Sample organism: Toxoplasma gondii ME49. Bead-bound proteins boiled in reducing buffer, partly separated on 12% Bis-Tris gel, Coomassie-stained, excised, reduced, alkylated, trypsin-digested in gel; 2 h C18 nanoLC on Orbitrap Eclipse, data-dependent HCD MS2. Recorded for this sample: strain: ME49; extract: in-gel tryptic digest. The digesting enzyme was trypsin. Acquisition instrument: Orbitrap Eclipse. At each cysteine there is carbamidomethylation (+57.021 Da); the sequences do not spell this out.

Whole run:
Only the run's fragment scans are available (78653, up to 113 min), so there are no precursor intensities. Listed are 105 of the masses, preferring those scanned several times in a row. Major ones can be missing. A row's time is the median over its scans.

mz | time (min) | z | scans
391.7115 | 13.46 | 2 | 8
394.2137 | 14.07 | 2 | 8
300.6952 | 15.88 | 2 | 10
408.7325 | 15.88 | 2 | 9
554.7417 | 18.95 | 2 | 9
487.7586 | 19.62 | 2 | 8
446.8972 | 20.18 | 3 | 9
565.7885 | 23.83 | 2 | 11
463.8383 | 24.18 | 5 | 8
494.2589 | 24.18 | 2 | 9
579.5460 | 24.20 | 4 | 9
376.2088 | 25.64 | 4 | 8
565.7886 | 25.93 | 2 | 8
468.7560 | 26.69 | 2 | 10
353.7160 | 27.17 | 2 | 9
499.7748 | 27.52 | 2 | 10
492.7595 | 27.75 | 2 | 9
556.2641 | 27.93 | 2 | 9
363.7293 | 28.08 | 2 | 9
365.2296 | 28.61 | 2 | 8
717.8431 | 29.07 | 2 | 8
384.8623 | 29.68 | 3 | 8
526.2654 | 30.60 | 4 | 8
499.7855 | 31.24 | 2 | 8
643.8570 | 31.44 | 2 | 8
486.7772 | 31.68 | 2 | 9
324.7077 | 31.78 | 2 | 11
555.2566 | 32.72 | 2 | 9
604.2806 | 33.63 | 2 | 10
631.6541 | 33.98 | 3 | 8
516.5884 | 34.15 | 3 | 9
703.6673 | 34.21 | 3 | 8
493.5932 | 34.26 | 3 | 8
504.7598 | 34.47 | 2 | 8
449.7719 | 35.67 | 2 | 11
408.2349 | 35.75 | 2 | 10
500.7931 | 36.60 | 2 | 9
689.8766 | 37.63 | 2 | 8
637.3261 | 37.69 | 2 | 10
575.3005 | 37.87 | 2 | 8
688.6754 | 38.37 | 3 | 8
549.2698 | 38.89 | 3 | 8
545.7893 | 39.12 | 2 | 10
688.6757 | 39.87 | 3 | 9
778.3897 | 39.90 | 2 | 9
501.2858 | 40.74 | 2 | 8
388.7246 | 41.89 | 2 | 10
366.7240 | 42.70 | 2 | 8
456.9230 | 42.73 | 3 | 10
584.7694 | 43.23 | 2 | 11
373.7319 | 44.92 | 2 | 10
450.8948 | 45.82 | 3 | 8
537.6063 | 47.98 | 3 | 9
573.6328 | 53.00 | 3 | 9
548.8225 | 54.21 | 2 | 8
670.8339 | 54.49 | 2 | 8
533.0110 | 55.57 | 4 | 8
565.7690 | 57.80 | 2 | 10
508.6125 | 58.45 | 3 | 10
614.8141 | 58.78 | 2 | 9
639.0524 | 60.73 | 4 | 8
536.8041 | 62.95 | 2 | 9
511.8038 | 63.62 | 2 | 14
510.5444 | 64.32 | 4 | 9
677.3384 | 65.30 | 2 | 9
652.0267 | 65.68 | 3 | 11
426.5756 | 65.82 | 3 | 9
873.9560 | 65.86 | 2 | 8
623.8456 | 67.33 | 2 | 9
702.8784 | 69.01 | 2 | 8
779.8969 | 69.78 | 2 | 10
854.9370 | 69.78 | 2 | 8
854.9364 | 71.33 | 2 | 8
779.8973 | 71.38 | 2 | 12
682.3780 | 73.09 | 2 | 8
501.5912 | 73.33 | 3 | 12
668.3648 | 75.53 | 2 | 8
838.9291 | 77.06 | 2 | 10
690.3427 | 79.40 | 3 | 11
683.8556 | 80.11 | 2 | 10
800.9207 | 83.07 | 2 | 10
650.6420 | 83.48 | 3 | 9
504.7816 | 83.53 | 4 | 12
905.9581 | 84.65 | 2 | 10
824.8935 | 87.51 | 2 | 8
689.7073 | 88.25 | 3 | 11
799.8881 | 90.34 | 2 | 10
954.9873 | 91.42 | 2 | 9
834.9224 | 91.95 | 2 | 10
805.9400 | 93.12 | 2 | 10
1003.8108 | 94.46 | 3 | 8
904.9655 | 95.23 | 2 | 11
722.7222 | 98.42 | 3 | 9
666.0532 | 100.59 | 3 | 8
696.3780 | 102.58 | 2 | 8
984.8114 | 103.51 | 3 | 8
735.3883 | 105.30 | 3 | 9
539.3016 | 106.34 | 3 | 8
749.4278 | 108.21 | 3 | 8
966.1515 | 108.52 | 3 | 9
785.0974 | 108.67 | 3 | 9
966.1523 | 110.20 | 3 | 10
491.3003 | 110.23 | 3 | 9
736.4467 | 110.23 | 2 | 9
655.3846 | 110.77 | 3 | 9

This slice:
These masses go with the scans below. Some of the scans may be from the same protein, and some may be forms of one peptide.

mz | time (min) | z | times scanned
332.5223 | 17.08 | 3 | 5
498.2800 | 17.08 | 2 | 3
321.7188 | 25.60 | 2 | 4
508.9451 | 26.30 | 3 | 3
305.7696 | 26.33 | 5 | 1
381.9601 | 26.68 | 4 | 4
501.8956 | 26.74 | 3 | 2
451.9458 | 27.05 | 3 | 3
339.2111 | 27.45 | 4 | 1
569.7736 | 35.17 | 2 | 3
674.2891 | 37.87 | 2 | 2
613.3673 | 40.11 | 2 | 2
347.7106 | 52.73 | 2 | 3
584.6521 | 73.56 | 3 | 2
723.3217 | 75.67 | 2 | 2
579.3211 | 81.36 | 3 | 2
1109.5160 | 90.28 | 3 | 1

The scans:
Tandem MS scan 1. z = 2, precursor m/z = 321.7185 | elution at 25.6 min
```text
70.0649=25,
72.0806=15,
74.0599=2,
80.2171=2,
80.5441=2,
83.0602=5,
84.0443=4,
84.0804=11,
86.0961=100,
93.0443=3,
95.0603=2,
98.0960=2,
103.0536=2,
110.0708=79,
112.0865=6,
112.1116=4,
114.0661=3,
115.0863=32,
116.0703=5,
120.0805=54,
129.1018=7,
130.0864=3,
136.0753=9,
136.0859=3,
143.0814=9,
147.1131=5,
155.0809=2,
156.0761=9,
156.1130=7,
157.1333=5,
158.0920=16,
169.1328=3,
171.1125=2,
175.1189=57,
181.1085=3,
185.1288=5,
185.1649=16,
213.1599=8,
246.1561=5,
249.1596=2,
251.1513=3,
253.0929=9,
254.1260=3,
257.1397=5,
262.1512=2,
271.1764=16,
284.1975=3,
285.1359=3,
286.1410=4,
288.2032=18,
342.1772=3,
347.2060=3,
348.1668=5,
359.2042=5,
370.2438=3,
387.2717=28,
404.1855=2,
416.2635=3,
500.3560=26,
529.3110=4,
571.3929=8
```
Putative peptide: unidentified

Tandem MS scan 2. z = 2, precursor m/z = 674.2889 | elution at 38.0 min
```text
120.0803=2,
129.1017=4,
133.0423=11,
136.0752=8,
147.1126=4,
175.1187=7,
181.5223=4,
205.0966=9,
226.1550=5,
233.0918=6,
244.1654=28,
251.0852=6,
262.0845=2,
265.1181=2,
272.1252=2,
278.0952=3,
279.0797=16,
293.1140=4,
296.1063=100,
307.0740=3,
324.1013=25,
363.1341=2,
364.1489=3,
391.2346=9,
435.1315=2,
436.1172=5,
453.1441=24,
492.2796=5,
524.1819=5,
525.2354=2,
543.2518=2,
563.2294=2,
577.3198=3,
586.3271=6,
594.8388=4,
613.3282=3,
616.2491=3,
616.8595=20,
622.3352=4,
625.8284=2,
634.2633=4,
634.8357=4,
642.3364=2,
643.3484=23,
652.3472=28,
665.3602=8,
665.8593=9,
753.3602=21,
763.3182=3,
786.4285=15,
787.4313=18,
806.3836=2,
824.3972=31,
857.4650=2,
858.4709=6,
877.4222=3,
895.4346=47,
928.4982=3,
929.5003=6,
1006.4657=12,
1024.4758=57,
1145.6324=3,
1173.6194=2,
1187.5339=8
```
Putative peptide: CYEAATCTFPK
Chance of being right: 0.99
Ion assignments:
y1	147.1126
y2	244.1654
y3	391.2346
y4	492.2796
y6	753.3602
y7	824.3972
y8	895.4346
y9	1024.4758
y10	1187.5339
b2	324.1013
b3	453.1441
b4	524.1819
y1-H2O	129.1017
y2-H2O	226.1550
y7-H2O	806.3836
y8-H2O	877.4222
y9-H2O	1006.4657
b3-H2O	435.1315
a1	133.0423
a2	296.1063
int(TC)	262.0845
int(YE-CO)	265.1181
int(EAA)	272.1252
int(YE)	293.1140
int(TCT)	363.1341
int(YEA)	364.1489
F immonium	120.0803
Y immonium	136.0752

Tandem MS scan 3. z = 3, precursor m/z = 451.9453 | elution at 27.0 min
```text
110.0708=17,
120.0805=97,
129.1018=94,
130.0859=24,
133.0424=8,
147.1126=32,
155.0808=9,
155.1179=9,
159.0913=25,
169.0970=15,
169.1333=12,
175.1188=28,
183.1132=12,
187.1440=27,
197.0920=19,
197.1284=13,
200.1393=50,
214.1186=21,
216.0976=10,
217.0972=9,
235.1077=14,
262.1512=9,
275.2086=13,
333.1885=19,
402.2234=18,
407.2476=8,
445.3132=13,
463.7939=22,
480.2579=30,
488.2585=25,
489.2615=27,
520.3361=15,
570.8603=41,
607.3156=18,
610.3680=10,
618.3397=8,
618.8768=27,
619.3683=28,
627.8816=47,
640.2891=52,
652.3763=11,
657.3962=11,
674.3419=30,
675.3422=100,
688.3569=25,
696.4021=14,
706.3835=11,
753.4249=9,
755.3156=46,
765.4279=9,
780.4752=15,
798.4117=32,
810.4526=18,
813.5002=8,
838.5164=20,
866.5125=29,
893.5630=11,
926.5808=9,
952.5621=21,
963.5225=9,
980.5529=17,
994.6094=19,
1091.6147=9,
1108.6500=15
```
Putative peptide: VNTLIRPDGLKK
Chance of being right: 0.99
Ion assignments:
y1	147.1126
y2	275.2086
y4	445.3132
y6	657.3962
y7	813.5002
y7++	407.2476
y8	926.5808
y8++	463.7939
y9++	520.3361
y10++	570.8603
y11++	627.8816
b2	214.1186
y1-H2O	129.1018
y1-NH3	130.0859
y11-H2O++	618.8768
y11-NH3++	619.3683
b2-NH3	197.0920
Looks chimeric with: FDCFASR [z=2] - y1 175.1188, y2 262.1512, y3 333.1885, y4 480.2579, y5 640.2891, y6 755.3156

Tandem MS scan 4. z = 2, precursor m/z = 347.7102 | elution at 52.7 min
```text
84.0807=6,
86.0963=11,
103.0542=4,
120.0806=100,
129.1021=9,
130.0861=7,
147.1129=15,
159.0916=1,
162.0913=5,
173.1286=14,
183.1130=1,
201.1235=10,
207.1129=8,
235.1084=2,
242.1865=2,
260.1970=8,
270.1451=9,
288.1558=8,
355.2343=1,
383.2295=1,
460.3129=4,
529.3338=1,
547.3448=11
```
Putative peptide: no reliable match

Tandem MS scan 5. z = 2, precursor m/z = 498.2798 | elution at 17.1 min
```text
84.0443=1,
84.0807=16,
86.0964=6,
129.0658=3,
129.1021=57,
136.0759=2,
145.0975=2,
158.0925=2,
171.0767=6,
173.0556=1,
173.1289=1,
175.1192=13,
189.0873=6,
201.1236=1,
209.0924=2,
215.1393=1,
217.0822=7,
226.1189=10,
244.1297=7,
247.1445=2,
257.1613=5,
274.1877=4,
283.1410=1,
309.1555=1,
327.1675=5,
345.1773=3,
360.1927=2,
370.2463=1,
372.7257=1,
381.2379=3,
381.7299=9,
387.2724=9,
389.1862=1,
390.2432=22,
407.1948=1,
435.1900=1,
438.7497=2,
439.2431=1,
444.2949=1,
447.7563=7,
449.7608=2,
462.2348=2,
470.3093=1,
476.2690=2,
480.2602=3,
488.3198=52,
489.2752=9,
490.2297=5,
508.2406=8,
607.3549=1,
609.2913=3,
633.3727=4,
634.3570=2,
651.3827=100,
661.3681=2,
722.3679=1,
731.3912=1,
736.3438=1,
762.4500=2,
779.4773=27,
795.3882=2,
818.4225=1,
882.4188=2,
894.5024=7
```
Putative peptide: TDKYTIVR
Chance of being right: 0.99
Ion assignments:
y1	175.1192
y2	274.1877
y3	387.2724
y4	488.3198
y5	651.3827
y6	779.4773
y6++	390.2432
y7	894.5024
y7++	447.7563
b2	217.0822
b3	345.1773
b4	508.2406
b5	609.2913
b6	722.3679
y1-NH3	158.0925
y2-NH3	257.1613
y3-NH3	370.2463
y4-H2O	470.3093
y5-H2O	633.3727
y5-NH3	634.3570
y6-NH3	762.4500
y6-H2O++	381.2379
y6-NH3++	381.7299
y7-H2O++	438.7497
y7-NH3++	439.2431
b3-H2O	327.1675
b4-H2O	490.2297
a2	189.0873
parent-H2O++	489.2752
int(TI)	215.1393
int(DK)	244.1297
int(DKY)	407.1948
K-NH3 immonium	84.0807
L/I immonium	86.0964
Y immonium	136.0759

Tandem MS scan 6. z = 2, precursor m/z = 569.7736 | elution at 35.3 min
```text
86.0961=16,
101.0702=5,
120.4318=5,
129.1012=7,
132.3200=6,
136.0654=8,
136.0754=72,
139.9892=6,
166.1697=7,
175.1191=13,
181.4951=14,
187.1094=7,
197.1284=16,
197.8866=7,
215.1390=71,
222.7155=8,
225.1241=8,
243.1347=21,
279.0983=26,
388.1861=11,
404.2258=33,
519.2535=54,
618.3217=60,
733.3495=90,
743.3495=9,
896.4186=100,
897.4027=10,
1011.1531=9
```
Putative peptide: ELYDVDTQR
Chance of being right: 0.99
Ion assignments:
y1	175.1191
y3	404.2258
y4	519.2535
y5	618.3217
y6	733.3495
y7	896.4186
b2	243.1347
b2-H2O	225.1241
b3-H2O	388.1861
a2	215.1390
int(YD)	279.0983
L/I immonium	86.0961
Q immonium	101.0702
Y immonium	136.0754

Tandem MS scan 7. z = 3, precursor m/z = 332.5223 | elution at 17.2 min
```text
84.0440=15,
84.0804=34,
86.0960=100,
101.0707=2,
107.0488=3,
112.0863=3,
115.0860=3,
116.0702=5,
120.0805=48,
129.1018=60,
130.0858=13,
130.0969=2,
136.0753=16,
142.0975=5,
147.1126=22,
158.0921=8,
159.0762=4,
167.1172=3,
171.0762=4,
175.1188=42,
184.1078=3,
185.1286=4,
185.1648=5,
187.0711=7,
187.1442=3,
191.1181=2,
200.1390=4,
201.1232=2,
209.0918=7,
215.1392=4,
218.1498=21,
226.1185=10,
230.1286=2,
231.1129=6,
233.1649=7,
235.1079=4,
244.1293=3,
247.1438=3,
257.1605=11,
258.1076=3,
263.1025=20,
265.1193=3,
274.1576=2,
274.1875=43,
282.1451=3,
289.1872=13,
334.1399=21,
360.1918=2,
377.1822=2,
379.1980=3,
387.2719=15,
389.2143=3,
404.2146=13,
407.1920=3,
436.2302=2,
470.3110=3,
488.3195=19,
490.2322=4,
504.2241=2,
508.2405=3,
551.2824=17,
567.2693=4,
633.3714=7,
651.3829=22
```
The same neutral mass as scan 5, in a different charge state and at about the same time. Recurring here: that scan's b4, y1, y2, y3, y4 and y5.
Putative peptide: TDKYTIVR
Chance of being right: 0.99
Ion assignments:
y1	175.1188
y2	274.1875
y3	387.2719
y4	488.3195
y5	651.3829
b4	508.2405
y1-NH3	158.0921
y2-NH3	257.1605
y4-H2O	470.3110
y5-H2O	633.3714
b4-H2O	490.2322
int(DKY)	407.1920
K-NH3 immonium	84.0804
L/I immonium	86.0960
R-NH3 immonium	112.0863
Y immonium	136.0753

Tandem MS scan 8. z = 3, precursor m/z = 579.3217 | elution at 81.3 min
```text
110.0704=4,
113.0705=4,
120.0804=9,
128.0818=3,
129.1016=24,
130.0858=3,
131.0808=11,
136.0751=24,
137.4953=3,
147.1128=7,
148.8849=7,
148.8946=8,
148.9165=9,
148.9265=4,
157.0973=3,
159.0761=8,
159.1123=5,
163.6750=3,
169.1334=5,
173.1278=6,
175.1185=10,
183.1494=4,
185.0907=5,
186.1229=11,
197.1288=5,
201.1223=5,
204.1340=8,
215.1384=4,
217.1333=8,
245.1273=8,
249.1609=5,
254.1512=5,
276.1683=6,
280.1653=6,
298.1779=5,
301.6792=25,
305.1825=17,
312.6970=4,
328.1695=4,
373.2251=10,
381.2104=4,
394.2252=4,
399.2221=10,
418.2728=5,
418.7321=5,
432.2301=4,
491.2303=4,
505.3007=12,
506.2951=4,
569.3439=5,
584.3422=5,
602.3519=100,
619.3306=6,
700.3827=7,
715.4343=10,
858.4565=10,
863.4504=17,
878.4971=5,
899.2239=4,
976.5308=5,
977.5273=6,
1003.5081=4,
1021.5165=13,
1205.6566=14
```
Putative peptide: GTPFKPVMYIPSITGK
Chance of being right: 0.99
Ion assignments:
y1	147.1128
y2	204.1340
y3	305.1825
y5	505.3007
y6	602.3519
y6++	301.6792
y7	715.4343
y8	878.4971
y11	1205.6566
b2	159.0761
b8	858.4565
b9	1021.5165
y1-H2O	129.1016
y1-NH3	130.0858
y2-H2O	186.1229
y4-NH3++	201.1223
y6-H2O	584.3422
b9-H2O	1003.5081
a2	131.0808
int(PS-CO)	157.0973
int(PV-CO)	169.1334
int(PS)	185.0907
int(PV)	197.1288
int(IT)	215.1384
int(PF-CO)	217.1333
int(PF)	245.1273
int(FK)	276.1683
int(IPS-H2O)	280.1653
int(IPS)	298.1779
int(PVM)	328.1695
int(PFK)	373.2251
int(PSIT)	399.2221
int(PVMY)	491.2303
int(PFKPV)	569.3439
int(PFKPVM)	700.3827
F immonium	120.0804
Y immonium	136.0751

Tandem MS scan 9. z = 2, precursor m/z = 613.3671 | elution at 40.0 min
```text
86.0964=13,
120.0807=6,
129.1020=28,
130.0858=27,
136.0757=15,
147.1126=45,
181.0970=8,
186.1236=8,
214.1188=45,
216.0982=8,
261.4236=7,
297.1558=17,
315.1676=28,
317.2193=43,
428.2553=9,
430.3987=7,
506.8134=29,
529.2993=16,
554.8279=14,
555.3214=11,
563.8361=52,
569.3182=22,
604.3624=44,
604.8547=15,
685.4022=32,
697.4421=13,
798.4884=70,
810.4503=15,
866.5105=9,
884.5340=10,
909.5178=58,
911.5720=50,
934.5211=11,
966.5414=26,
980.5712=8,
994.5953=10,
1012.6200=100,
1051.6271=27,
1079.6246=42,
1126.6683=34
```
Compared with scan 3, this peptide measures about 128.09 Da lighter. Shared peaks include scan 3's b2 and y1. Moved by the same mass, divided by the ion's charge: that scan's y4 to 317.2193 (y3 here), y6 to 529.2993 (y5 here), y7 to 685.4022 (y6 here), y8 to 798.4884 (y7 here), y10++ to 506.8134 (y9++ here).
Putative peptide: VNTLIRPDGLK
Chance of being right: 0.99
Ion assignments:
y1	147.1126
y3	317.2193
y5	529.2993
y6	685.4022
y7	798.4884
y8	911.5720
y9	1012.6200
y9++	506.8134
y10	1126.6683
y10++	563.8361
b2	214.1188
b3	315.1676
b4	428.2553
b6	697.4421
b8	909.5178
b9	966.5414
b10	1079.6246
y1-H2O	129.1020
y1-NH3	130.0858
y10-H2O++	554.8279
y10-NH3++	555.3214
b3-H2O	297.1558
a2	186.1236
a10	1051.6271
parent-H2O++	604.3624
parent-NH3++	604.8547
int(NT)	216.0982
L/I immonium	86.0964

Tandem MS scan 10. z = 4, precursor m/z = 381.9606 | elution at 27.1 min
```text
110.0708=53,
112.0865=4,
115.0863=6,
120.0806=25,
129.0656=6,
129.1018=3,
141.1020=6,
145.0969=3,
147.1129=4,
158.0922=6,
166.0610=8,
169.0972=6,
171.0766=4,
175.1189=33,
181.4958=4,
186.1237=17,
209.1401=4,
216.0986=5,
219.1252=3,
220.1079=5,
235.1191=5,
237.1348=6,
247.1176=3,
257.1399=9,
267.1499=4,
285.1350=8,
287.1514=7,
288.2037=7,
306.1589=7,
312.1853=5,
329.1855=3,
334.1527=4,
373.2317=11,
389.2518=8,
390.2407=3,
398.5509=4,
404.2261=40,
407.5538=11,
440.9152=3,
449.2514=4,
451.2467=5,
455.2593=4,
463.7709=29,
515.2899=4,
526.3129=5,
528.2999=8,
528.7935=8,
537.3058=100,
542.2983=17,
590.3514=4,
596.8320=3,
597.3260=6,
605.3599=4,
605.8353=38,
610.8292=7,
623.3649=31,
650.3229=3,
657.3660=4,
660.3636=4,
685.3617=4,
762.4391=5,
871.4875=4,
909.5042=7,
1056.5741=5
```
Putative peptide: TNVHFFRPHTLR
Chance of being right: 0.99
Ion assignments:
y1	175.1189
y2	288.2037
y3	389.2518
y4	526.3129
y5	623.3649
y5++	312.1853
y6++	390.2407
y7++	463.7709
y8++	537.3058
y9++	605.8353
y9+++	404.2261
b2	216.0986
y1-NH3	158.0922
y3-H2O++	186.1237
y5-H2O	605.3599
y6-NH3	762.4391
y7-NH3	909.5042
y7-NH3++	455.2593
y8-NH3	1056.5741
y8-H2O++	528.2999
y8-NH3++	528.7935
y9-H2O++	596.8320
y9-NH3++	597.3260
int(VH-CO)	209.1401
int(PH)	235.1191
int(VH)	237.1348
int(HF-CO)	257.1399
int(HF)	285.1350
int(PHTL)	449.2514
int(FFR)	451.2467
H immonium	110.0708
R-NH3 immonium	112.0865
F immonium	120.0806

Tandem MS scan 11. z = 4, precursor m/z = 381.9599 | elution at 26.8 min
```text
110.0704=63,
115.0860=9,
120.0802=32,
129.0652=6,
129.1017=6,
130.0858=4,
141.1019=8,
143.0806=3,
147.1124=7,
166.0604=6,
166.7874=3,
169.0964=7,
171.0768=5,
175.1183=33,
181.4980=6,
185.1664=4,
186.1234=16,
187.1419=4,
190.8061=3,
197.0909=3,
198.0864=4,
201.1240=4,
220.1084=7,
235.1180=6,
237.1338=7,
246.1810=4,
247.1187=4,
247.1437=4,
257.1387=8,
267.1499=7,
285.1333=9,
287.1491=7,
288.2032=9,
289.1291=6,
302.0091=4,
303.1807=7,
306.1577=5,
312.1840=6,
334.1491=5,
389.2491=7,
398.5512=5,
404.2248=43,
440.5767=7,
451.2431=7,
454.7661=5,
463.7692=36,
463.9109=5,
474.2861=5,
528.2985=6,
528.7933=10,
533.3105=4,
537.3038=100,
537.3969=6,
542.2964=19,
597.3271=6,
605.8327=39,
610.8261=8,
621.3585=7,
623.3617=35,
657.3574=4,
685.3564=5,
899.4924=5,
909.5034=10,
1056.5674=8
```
The same precursor as scan 10 and at about the same time. Shared peaks include scan 10's y2, y3, y5, y5++, y7++, y8++, y9++ and y9+++.
Putative peptide: TNVHFFRPHTLR
Chance of being right: 0.99
Ion assignments:
y1	175.1183
y2	288.2032
y3	389.2491
y5	623.3617
y5++	312.1840
y7++	463.7692
y8++	537.3038
y9++	605.8327
y9+++	404.2248
y3-H2O++	186.1234
y5-H2O++	303.1807
y7-NH3	909.5034
y7-H2O++	454.7661
y8-NH3	1056.5674
y8-H2O++	528.2985
y8-NH3++	528.7933
b2-H2O	198.0864
int(PH)	235.1180
int(VH)	237.1338
int(HF-CO)	257.1387
int(HF)	285.1333
int(FFR)	451.2431
H immonium	110.0704
F immonium	120.0802

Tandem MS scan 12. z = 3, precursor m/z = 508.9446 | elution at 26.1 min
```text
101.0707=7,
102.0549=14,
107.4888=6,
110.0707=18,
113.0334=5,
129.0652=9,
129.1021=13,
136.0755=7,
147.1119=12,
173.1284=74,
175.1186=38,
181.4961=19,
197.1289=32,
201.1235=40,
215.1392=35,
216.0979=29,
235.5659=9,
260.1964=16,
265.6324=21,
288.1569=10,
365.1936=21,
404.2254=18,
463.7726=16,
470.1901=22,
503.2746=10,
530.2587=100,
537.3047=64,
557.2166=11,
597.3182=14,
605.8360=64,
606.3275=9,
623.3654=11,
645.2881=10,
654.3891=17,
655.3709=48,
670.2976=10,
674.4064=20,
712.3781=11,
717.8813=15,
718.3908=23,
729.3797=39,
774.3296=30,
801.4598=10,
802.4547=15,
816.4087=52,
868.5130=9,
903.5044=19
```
The same neutral mass as scan 10, in a different charge state. The peaks in common include scan 10's b2, y1, y5, y7++, y8++, y9++ and y9+++.
Putative peptide: TNVHFFRPHTLR
Chance of being right: 0.99
Ion assignments:
y1	175.1186
y5	623.3654
y7++	463.7726
y8++	537.3047
y9++	605.8360
y9+++	404.2254
y10++	655.3709
b2	216.0979
y5-NH3	606.3275
y9-NH3++	597.3182
parent-NH3+++	503.2746
H immonium	110.0707

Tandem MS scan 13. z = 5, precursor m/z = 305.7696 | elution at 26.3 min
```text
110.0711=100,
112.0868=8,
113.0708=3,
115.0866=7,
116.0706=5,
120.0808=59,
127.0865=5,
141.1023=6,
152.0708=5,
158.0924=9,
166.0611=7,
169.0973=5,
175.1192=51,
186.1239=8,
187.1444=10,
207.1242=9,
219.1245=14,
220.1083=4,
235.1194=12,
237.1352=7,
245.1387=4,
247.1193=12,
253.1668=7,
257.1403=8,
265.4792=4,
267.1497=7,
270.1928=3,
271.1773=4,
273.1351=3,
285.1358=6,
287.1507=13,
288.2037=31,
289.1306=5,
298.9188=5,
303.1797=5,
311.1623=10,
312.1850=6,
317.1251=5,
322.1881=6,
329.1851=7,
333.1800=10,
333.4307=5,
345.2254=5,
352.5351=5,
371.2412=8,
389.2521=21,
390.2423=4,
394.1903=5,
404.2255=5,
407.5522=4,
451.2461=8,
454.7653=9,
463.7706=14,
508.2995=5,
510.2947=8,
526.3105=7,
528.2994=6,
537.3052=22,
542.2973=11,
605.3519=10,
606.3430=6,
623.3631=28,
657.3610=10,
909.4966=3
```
The same neutral mass as scan 12, in a different charge state and at about the same time. Recurring here: that scan's y1, y5, y7++, y8++ and y9+++.
Putative peptide: TNVHFFRPHTLR
Chance of being right: 0.99
Ion assignments:
y1	175.1192
y2	288.2037
y3	389.2521
y4	526.3105
y5	623.3631
y5++	312.1850
y7++	463.7706
y8++	537.3052
y9+++	404.2255
y1-NH3	158.0924
y2-H2O	270.1928
y2-NH3	271.1773
y3-H2O	371.2412
y3-H2O++	186.1239
y4-H2O	508.2995
y5-H2O	605.3519
y5-NH3	606.3430
y5-H2O++	303.1797
y7-H2O++	454.7653
y8-H2O++	528.2994
int(PH-CO)	207.1242
int(PH)	235.1194
int(VH)	237.1352
int(HF-CO)	257.1403
int(HF)	285.1358
int(FFR)	451.2461
H immonium	110.0711
R-NH3 immonium	112.0868
F immonium	120.0808

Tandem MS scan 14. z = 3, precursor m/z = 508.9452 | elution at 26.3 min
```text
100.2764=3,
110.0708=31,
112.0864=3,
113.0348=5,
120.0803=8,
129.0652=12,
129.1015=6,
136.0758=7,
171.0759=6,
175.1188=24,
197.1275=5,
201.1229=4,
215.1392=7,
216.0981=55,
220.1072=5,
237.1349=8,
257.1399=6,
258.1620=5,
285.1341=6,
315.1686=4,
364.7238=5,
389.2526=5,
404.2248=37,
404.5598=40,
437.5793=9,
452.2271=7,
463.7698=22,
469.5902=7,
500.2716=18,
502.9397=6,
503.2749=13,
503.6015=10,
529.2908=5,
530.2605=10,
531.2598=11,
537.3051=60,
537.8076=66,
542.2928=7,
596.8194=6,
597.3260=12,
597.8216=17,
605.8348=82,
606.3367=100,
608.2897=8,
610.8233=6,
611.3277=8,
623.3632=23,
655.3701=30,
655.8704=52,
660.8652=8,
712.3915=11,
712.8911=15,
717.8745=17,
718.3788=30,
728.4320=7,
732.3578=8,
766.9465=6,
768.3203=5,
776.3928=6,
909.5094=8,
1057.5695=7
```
Same neutral mass as scan 10, in a different charge state. The peaks in common include that scan's b2, y1, y3, y5, y7++, y8++, y9++ and y9+++.
Putative peptide: TNVHFFRPHTLR
Chance of being right: 0.99
Ion assignments:
y1	175.1188
y3	389.2526
y5	623.3632
y7++	463.7698
y8++	537.3051
y9++	605.8348
y9+++	404.2248
y10++	655.3701
y11++	712.3915
b2	216.0981
b3	315.1686
b4	452.2271
y5-NH3	606.3367
y7-NH3	909.5094
y9-NH3++	597.3260
parent-H2O+++	502.9397
parent-NH3+++	503.2749
int(TL-H2O)	197.1275
int(TL)	215.1392
int(VH)	237.1349
int(HF-CO)	257.1399
int(HF)	285.1341
H immonium	110.0708
R-NH3 immonium	112.0864
F immonium	120.0803
y9+++ M+1	404.5598
y8++ M+1	537.8076
y11++ M+1	712.8911

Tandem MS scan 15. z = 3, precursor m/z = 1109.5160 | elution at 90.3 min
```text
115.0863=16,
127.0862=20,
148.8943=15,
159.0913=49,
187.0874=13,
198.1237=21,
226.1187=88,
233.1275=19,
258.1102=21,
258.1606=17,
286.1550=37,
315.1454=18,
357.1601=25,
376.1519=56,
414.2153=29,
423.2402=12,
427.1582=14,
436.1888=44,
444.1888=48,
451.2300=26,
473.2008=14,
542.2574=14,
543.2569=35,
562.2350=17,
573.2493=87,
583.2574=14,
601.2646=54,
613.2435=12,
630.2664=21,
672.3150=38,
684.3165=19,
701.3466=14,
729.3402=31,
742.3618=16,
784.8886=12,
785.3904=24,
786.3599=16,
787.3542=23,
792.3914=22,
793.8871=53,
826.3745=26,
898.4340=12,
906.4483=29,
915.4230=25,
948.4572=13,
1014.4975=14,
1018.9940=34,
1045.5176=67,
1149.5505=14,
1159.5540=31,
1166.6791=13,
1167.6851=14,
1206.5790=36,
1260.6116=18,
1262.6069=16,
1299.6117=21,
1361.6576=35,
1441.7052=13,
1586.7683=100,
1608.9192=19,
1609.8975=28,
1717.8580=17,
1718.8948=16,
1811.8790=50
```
Putative peptide: VWQEWWPYDPQPQPQTTNPYLVHCEK
Chance of being right: 0.99
Ion assignments:
y3	436.1888
y4	573.2493
y5	672.3150
y6	785.3904
y7	948.4572
y8	1045.5176
y9	1159.5540
y10	1260.6116
y11	1361.6576
y13	1586.7683
y13++	793.8871
y15	1811.8790
y15++	906.4483
y17++	1018.9940
y20++	1206.5790
y21++	1299.6117
b2	286.1550
b3	414.2153
b4	543.2569
b5	729.3402
b6	915.4230
y13-H2O++	784.8886
y19-NH3++	1149.5505
a2	258.1606
a5	701.3466
int(PQ-CO)	198.1237
int(PQ)	226.1187
int(QE)	258.1102
int(WQ)	315.1454
int(PYD)	376.1519
int(WQE)	444.1888
int(PQPQ)	451.2300
int(PYDP)	473.2008
int(PQTTN)	542.2574
int(WPYD)	562.2350
int(PYDPQ)	601.2646
int(WQEW)	630.2664
W immonium	159.0913

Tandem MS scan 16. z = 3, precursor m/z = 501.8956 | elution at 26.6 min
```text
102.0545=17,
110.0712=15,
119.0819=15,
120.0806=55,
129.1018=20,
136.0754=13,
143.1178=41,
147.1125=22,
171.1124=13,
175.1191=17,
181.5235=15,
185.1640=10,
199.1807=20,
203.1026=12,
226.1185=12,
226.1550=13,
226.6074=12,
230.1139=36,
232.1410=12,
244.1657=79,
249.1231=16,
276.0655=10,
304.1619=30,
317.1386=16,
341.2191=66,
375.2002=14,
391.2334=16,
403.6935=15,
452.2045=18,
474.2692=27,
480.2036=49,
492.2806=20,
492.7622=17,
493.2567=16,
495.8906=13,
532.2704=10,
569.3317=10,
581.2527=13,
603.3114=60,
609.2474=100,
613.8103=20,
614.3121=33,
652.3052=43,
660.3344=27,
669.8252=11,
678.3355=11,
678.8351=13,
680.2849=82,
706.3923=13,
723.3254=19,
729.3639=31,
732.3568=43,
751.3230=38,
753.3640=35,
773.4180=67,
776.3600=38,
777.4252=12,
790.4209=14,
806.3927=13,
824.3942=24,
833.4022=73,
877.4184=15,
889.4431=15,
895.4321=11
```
Relative to scan 2, this peptide measures about 156.10 Da heavier. Shared peaks include scan 2's y1, y2, y3, y4, y6, y7 and y8. Moved by the same mass: scan 2's b2 to 480.2036 (b3 here), b3 to 609.2474 (b4 here), b4 to 680.2849 (b5 here).
Putative peptide: RCYEAATCTFPK
Chance of being right: 0.99
Ion assignments:
y1	147.1125
y2	244.1657
y3	391.2334
y4	492.2806
y5	652.3052
y6	753.3640
y7	824.3942
y8	895.4321
b2	317.1386
b3	480.2036
b4	609.2474
b5	680.2849
b6	751.3230
y1-H2O	129.1018
y2-H2O	226.1550
y4-H2O	474.2692
y7-H2O	806.3927
y7-H2O++	403.6935
y8-H2O	877.4184
a3	452.2045
a4	581.2527
a6	723.3254
parent-H2O+++	495.8906
int(TF)	249.1231
E immonium	102.0545
F immonium	120.0806
Y immonium	136.0754

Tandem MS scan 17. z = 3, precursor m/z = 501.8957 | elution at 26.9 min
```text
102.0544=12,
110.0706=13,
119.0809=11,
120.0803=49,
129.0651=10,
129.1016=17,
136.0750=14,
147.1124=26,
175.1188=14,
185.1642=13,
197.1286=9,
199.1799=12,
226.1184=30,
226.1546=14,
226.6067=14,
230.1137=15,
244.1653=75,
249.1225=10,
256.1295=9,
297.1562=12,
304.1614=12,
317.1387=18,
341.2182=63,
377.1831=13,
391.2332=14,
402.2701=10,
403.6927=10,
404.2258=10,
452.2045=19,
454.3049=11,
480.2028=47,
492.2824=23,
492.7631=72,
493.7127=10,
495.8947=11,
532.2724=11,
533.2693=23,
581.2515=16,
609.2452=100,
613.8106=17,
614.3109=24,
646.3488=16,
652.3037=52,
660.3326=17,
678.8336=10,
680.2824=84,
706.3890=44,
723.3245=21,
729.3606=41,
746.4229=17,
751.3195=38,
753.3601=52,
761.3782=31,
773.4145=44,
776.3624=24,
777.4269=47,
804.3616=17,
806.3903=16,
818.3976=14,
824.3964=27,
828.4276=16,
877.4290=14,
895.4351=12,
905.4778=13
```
Same precursor as scan 16 and at about the same time. Shared peaks include scan 16's b6, y1, y2, y3, y4, y6, y7 and y8.
Putative peptide: RCYEAATCTFPK
Chance of being right: 0.99
Ion assignments:
y1	147.1124
y2	244.1653
y3	391.2332
y4	492.2824
y6	753.3601
y6++	377.1831
y7	824.3964
y8	895.4351
b2	317.1387
b3	480.2028
b4	609.2452
b5	680.2824
b6	751.3195
y1-H2O	129.1016
y2-H2O	226.1546
y7-H2O	806.3903
y7-H2O++	403.6927
y8-H2O	877.4290
a3	452.2045
a4	581.2515
a6	723.3245
parent-H2O+++	495.8947
int(TF)	249.1225
E immonium	102.0544
F immonium	120.0803
Y immonium	136.0750

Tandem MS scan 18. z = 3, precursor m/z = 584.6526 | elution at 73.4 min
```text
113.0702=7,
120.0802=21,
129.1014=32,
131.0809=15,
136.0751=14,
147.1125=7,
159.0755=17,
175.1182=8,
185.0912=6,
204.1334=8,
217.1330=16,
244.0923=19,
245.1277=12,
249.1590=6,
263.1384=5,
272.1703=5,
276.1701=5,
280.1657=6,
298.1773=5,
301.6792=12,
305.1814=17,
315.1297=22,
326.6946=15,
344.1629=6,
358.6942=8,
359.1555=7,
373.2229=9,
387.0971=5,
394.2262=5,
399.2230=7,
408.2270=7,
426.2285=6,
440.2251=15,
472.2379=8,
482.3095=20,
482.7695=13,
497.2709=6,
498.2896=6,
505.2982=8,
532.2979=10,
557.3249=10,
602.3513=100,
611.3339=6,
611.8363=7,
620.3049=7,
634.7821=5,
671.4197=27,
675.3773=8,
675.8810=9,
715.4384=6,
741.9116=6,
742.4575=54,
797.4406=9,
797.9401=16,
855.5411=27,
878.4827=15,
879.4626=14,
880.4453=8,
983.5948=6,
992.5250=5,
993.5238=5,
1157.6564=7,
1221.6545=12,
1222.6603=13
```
Relative to scan 8, this peptide measures about 15.99 Da heavier. Recurring here: scan 8's b2, y1, y2, y3, y5, y6, y6++ and y7. Moved by the same mass: scan 8's y11 to 1221.6545.
Putative peptide: GTPFKPVM[+15.9949]YIPSITGK
Chance of being right: 0.99
Ion assignments:
y1	147.1125
y2	204.1334
y3	305.1814
y5	505.2982
y6	602.3513
y6++	301.6792
y7	715.4384
y11	1221.6545
y11++	611.3339
y12++	675.3773
y14++	797.4406
b2	159.0755
y1-H2O	129.1014
y11-CH4SO	1157.6564
a2	131.0809
int(IPS-H2O)	280.1657
int(IPS)	298.1773
int(PVM[+15.9949])	344.1629
int(PFK)	373.2229
int(PSIT)	399.2230
F immonium	120.0802
Y immonium	136.0751
y11++ M+1	611.8363
y12++ M+1	675.8810
y14++ M+1	797.9401
y11 M+1	1222.6603

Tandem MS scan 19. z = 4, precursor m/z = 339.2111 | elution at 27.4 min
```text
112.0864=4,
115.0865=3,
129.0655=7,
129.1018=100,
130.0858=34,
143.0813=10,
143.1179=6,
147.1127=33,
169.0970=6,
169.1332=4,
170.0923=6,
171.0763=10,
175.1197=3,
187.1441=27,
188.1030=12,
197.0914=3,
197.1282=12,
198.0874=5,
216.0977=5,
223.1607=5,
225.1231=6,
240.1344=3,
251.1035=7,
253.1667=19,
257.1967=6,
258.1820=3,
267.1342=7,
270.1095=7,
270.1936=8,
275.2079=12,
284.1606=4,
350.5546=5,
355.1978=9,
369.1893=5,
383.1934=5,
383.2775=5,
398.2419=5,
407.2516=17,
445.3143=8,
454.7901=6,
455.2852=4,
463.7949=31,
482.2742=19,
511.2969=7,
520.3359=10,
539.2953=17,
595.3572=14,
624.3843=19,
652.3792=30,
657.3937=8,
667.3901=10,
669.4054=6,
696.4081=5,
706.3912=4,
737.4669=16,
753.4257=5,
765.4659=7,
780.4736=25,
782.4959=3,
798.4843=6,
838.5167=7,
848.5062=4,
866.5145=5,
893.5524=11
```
The same neutral mass as scan 3, at another charge and at about the same time. The peaks in common include that scan's y1, y2, y4, y6, y7++, y8++ and y9++.
Putative peptide: VNTLIRPDGLKK
Chance of being right: 0.99
Ion assignments:
y1	147.1127
y2	275.2079
y4	445.3143
y4++	223.1607
y6	657.3937
y7++	407.2516
y8++	463.7949
y9++	520.3359
y1-H2O	129.1018
y1-NH3	130.0858
y2-H2O	257.1967
y2-NH3	258.1820
y7-H2O++	398.2419
y8-H2O++	454.7901
y8-NH3++	455.2852
b2-NH3	197.0914
b11-H2O++	595.3572
int(PDG)	270.1095
int(RPD)	369.1893
int(PDGL)	383.1934
int(LIR)	383.2775
int(IRPD)	482.2742
R-NH3 immonium	112.0864

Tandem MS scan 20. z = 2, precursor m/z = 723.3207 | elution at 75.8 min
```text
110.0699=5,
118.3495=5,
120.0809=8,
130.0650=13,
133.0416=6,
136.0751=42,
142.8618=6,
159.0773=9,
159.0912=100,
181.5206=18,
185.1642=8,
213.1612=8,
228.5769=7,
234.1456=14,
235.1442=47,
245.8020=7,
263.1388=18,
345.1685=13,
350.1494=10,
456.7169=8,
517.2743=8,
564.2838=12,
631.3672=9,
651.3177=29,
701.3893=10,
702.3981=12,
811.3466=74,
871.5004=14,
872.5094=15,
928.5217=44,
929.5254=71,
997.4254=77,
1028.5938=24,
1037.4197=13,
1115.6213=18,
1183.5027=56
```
Putative peptide: VYWWCSCGLSK
Chance of being right: 0.99
Ion assignments:
y2	234.1456
y5	564.2838
y6	651.3177
y7	811.3466
y8	997.4254
y9	1183.5027
b2	263.1388
a2	235.1442
int(YW)	350.1494
Y immonium	136.0751
W immonium	159.0912

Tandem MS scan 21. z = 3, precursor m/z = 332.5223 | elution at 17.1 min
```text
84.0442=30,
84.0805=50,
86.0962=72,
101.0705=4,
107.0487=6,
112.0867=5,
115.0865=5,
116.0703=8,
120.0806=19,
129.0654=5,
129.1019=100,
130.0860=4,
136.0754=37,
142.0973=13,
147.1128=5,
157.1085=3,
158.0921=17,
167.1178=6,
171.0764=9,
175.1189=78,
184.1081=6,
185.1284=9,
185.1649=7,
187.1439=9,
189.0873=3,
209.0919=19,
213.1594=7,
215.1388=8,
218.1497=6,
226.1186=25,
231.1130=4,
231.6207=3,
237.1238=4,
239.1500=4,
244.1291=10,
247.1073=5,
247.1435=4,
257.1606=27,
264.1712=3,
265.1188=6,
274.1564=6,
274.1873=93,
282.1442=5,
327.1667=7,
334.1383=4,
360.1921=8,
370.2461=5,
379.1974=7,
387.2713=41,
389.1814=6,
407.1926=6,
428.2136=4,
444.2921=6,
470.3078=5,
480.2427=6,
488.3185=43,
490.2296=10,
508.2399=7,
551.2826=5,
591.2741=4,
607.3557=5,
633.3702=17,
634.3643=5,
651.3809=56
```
Same precursor as scan 7 and at about the same time. Recurring here: that scan's b4, y1, y2, y3, y4 and y5.
Putative peptide: TDKYTIVR
Chance of being right: 0.99
Ion assignments:
y1	175.1189
y2	274.1873
y3	387.2713
y4	488.3185
y5	651.3809
b4	508.2399
y1-H2O	157.1085
y1-NH3	158.0921
y2-NH3	257.1606
y3-NH3	370.2461
y4-H2O	470.3078
y5-H2O	633.3702
b3-H2O	327.1667
b4-H2O	490.2296
b5-H2O	591.2741
a2	189.0873
a4	480.2427
int(IV-CO)	185.1649
int(TI-CO)	187.1439
int(IV)	213.1594
int(TI)	215.1388
int(YT-CO)	237.1238
int(DK)	244.1291
int(YT-H2O)	247.1073
int(YT)	265.1188
int(DKY)	407.1926
K-NH3 immonium	84.0805
L/I immonium	86.0962
R-NH3 immonium	112.0867
Y immonium	136.0754

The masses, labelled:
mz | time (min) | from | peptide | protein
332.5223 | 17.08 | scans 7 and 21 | TDKYTIVR | RPL23A
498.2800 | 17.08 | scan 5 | TDKYTIVR | RPL23A
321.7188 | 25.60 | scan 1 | no label | -
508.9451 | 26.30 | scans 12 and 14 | TNVHFFRPHTLR | RPL23A
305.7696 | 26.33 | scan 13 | TNVHFFRPHTLR | RPL23A
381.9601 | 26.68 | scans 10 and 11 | TNVHFFRPHTLR | RPL23A
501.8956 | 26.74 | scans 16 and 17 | RCYEAATCTFPK | RPL23A
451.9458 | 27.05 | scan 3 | VNTLIRPDGLKK | RPL23A
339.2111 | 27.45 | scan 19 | VNTLIRPDGLKK | RPL23A
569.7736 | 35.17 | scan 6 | ELYDVDTQR | RPL23A
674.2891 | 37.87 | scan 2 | CYEAATCTFPK | RPL23A
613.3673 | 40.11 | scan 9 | VNTLIRPDGLK | RPL23A
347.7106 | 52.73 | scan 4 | no label | -
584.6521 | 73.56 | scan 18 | GTPFKPVM[+15.9949]YIPSITGK | Zinc finger CDGSH-type domain-containing protein (A0A125YQF2)
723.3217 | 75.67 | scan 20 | VYWWCSCGLSK | Zinc finger CDGSH-type domain-containing protein (A0A125YQF2)
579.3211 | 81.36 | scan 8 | GTPFKPVMYIPSITGK | Zinc finger CDGSH-type domain-containing protein (A0A125YQF2)
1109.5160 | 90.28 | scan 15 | VWQEWWPYDPQPQPQTTNPYLVHCEK | Zinc finger CDGSH-type domain-containing protein (A0A125YQF2)

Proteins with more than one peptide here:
- Scans 2, 3, 5, 6, 7, 9, 10, 11, 12, 13, 14, 16, 17, 19 and 21: 7 peptides of Ribosomal protein RPL23A (RPL23A, A0A125YU29). These scans cover residues 46-57, 67-78, 82-89 and 126-146 of its 167 residues.
- Scans 8, 15, 18 and 20: 3 peptides of Zinc finger CDGSH-type domain-containing protein (TGME49_254030, A0A125YQF2). These scans cover residues 2-27, 30-40 and 51-66 of its 118 residues.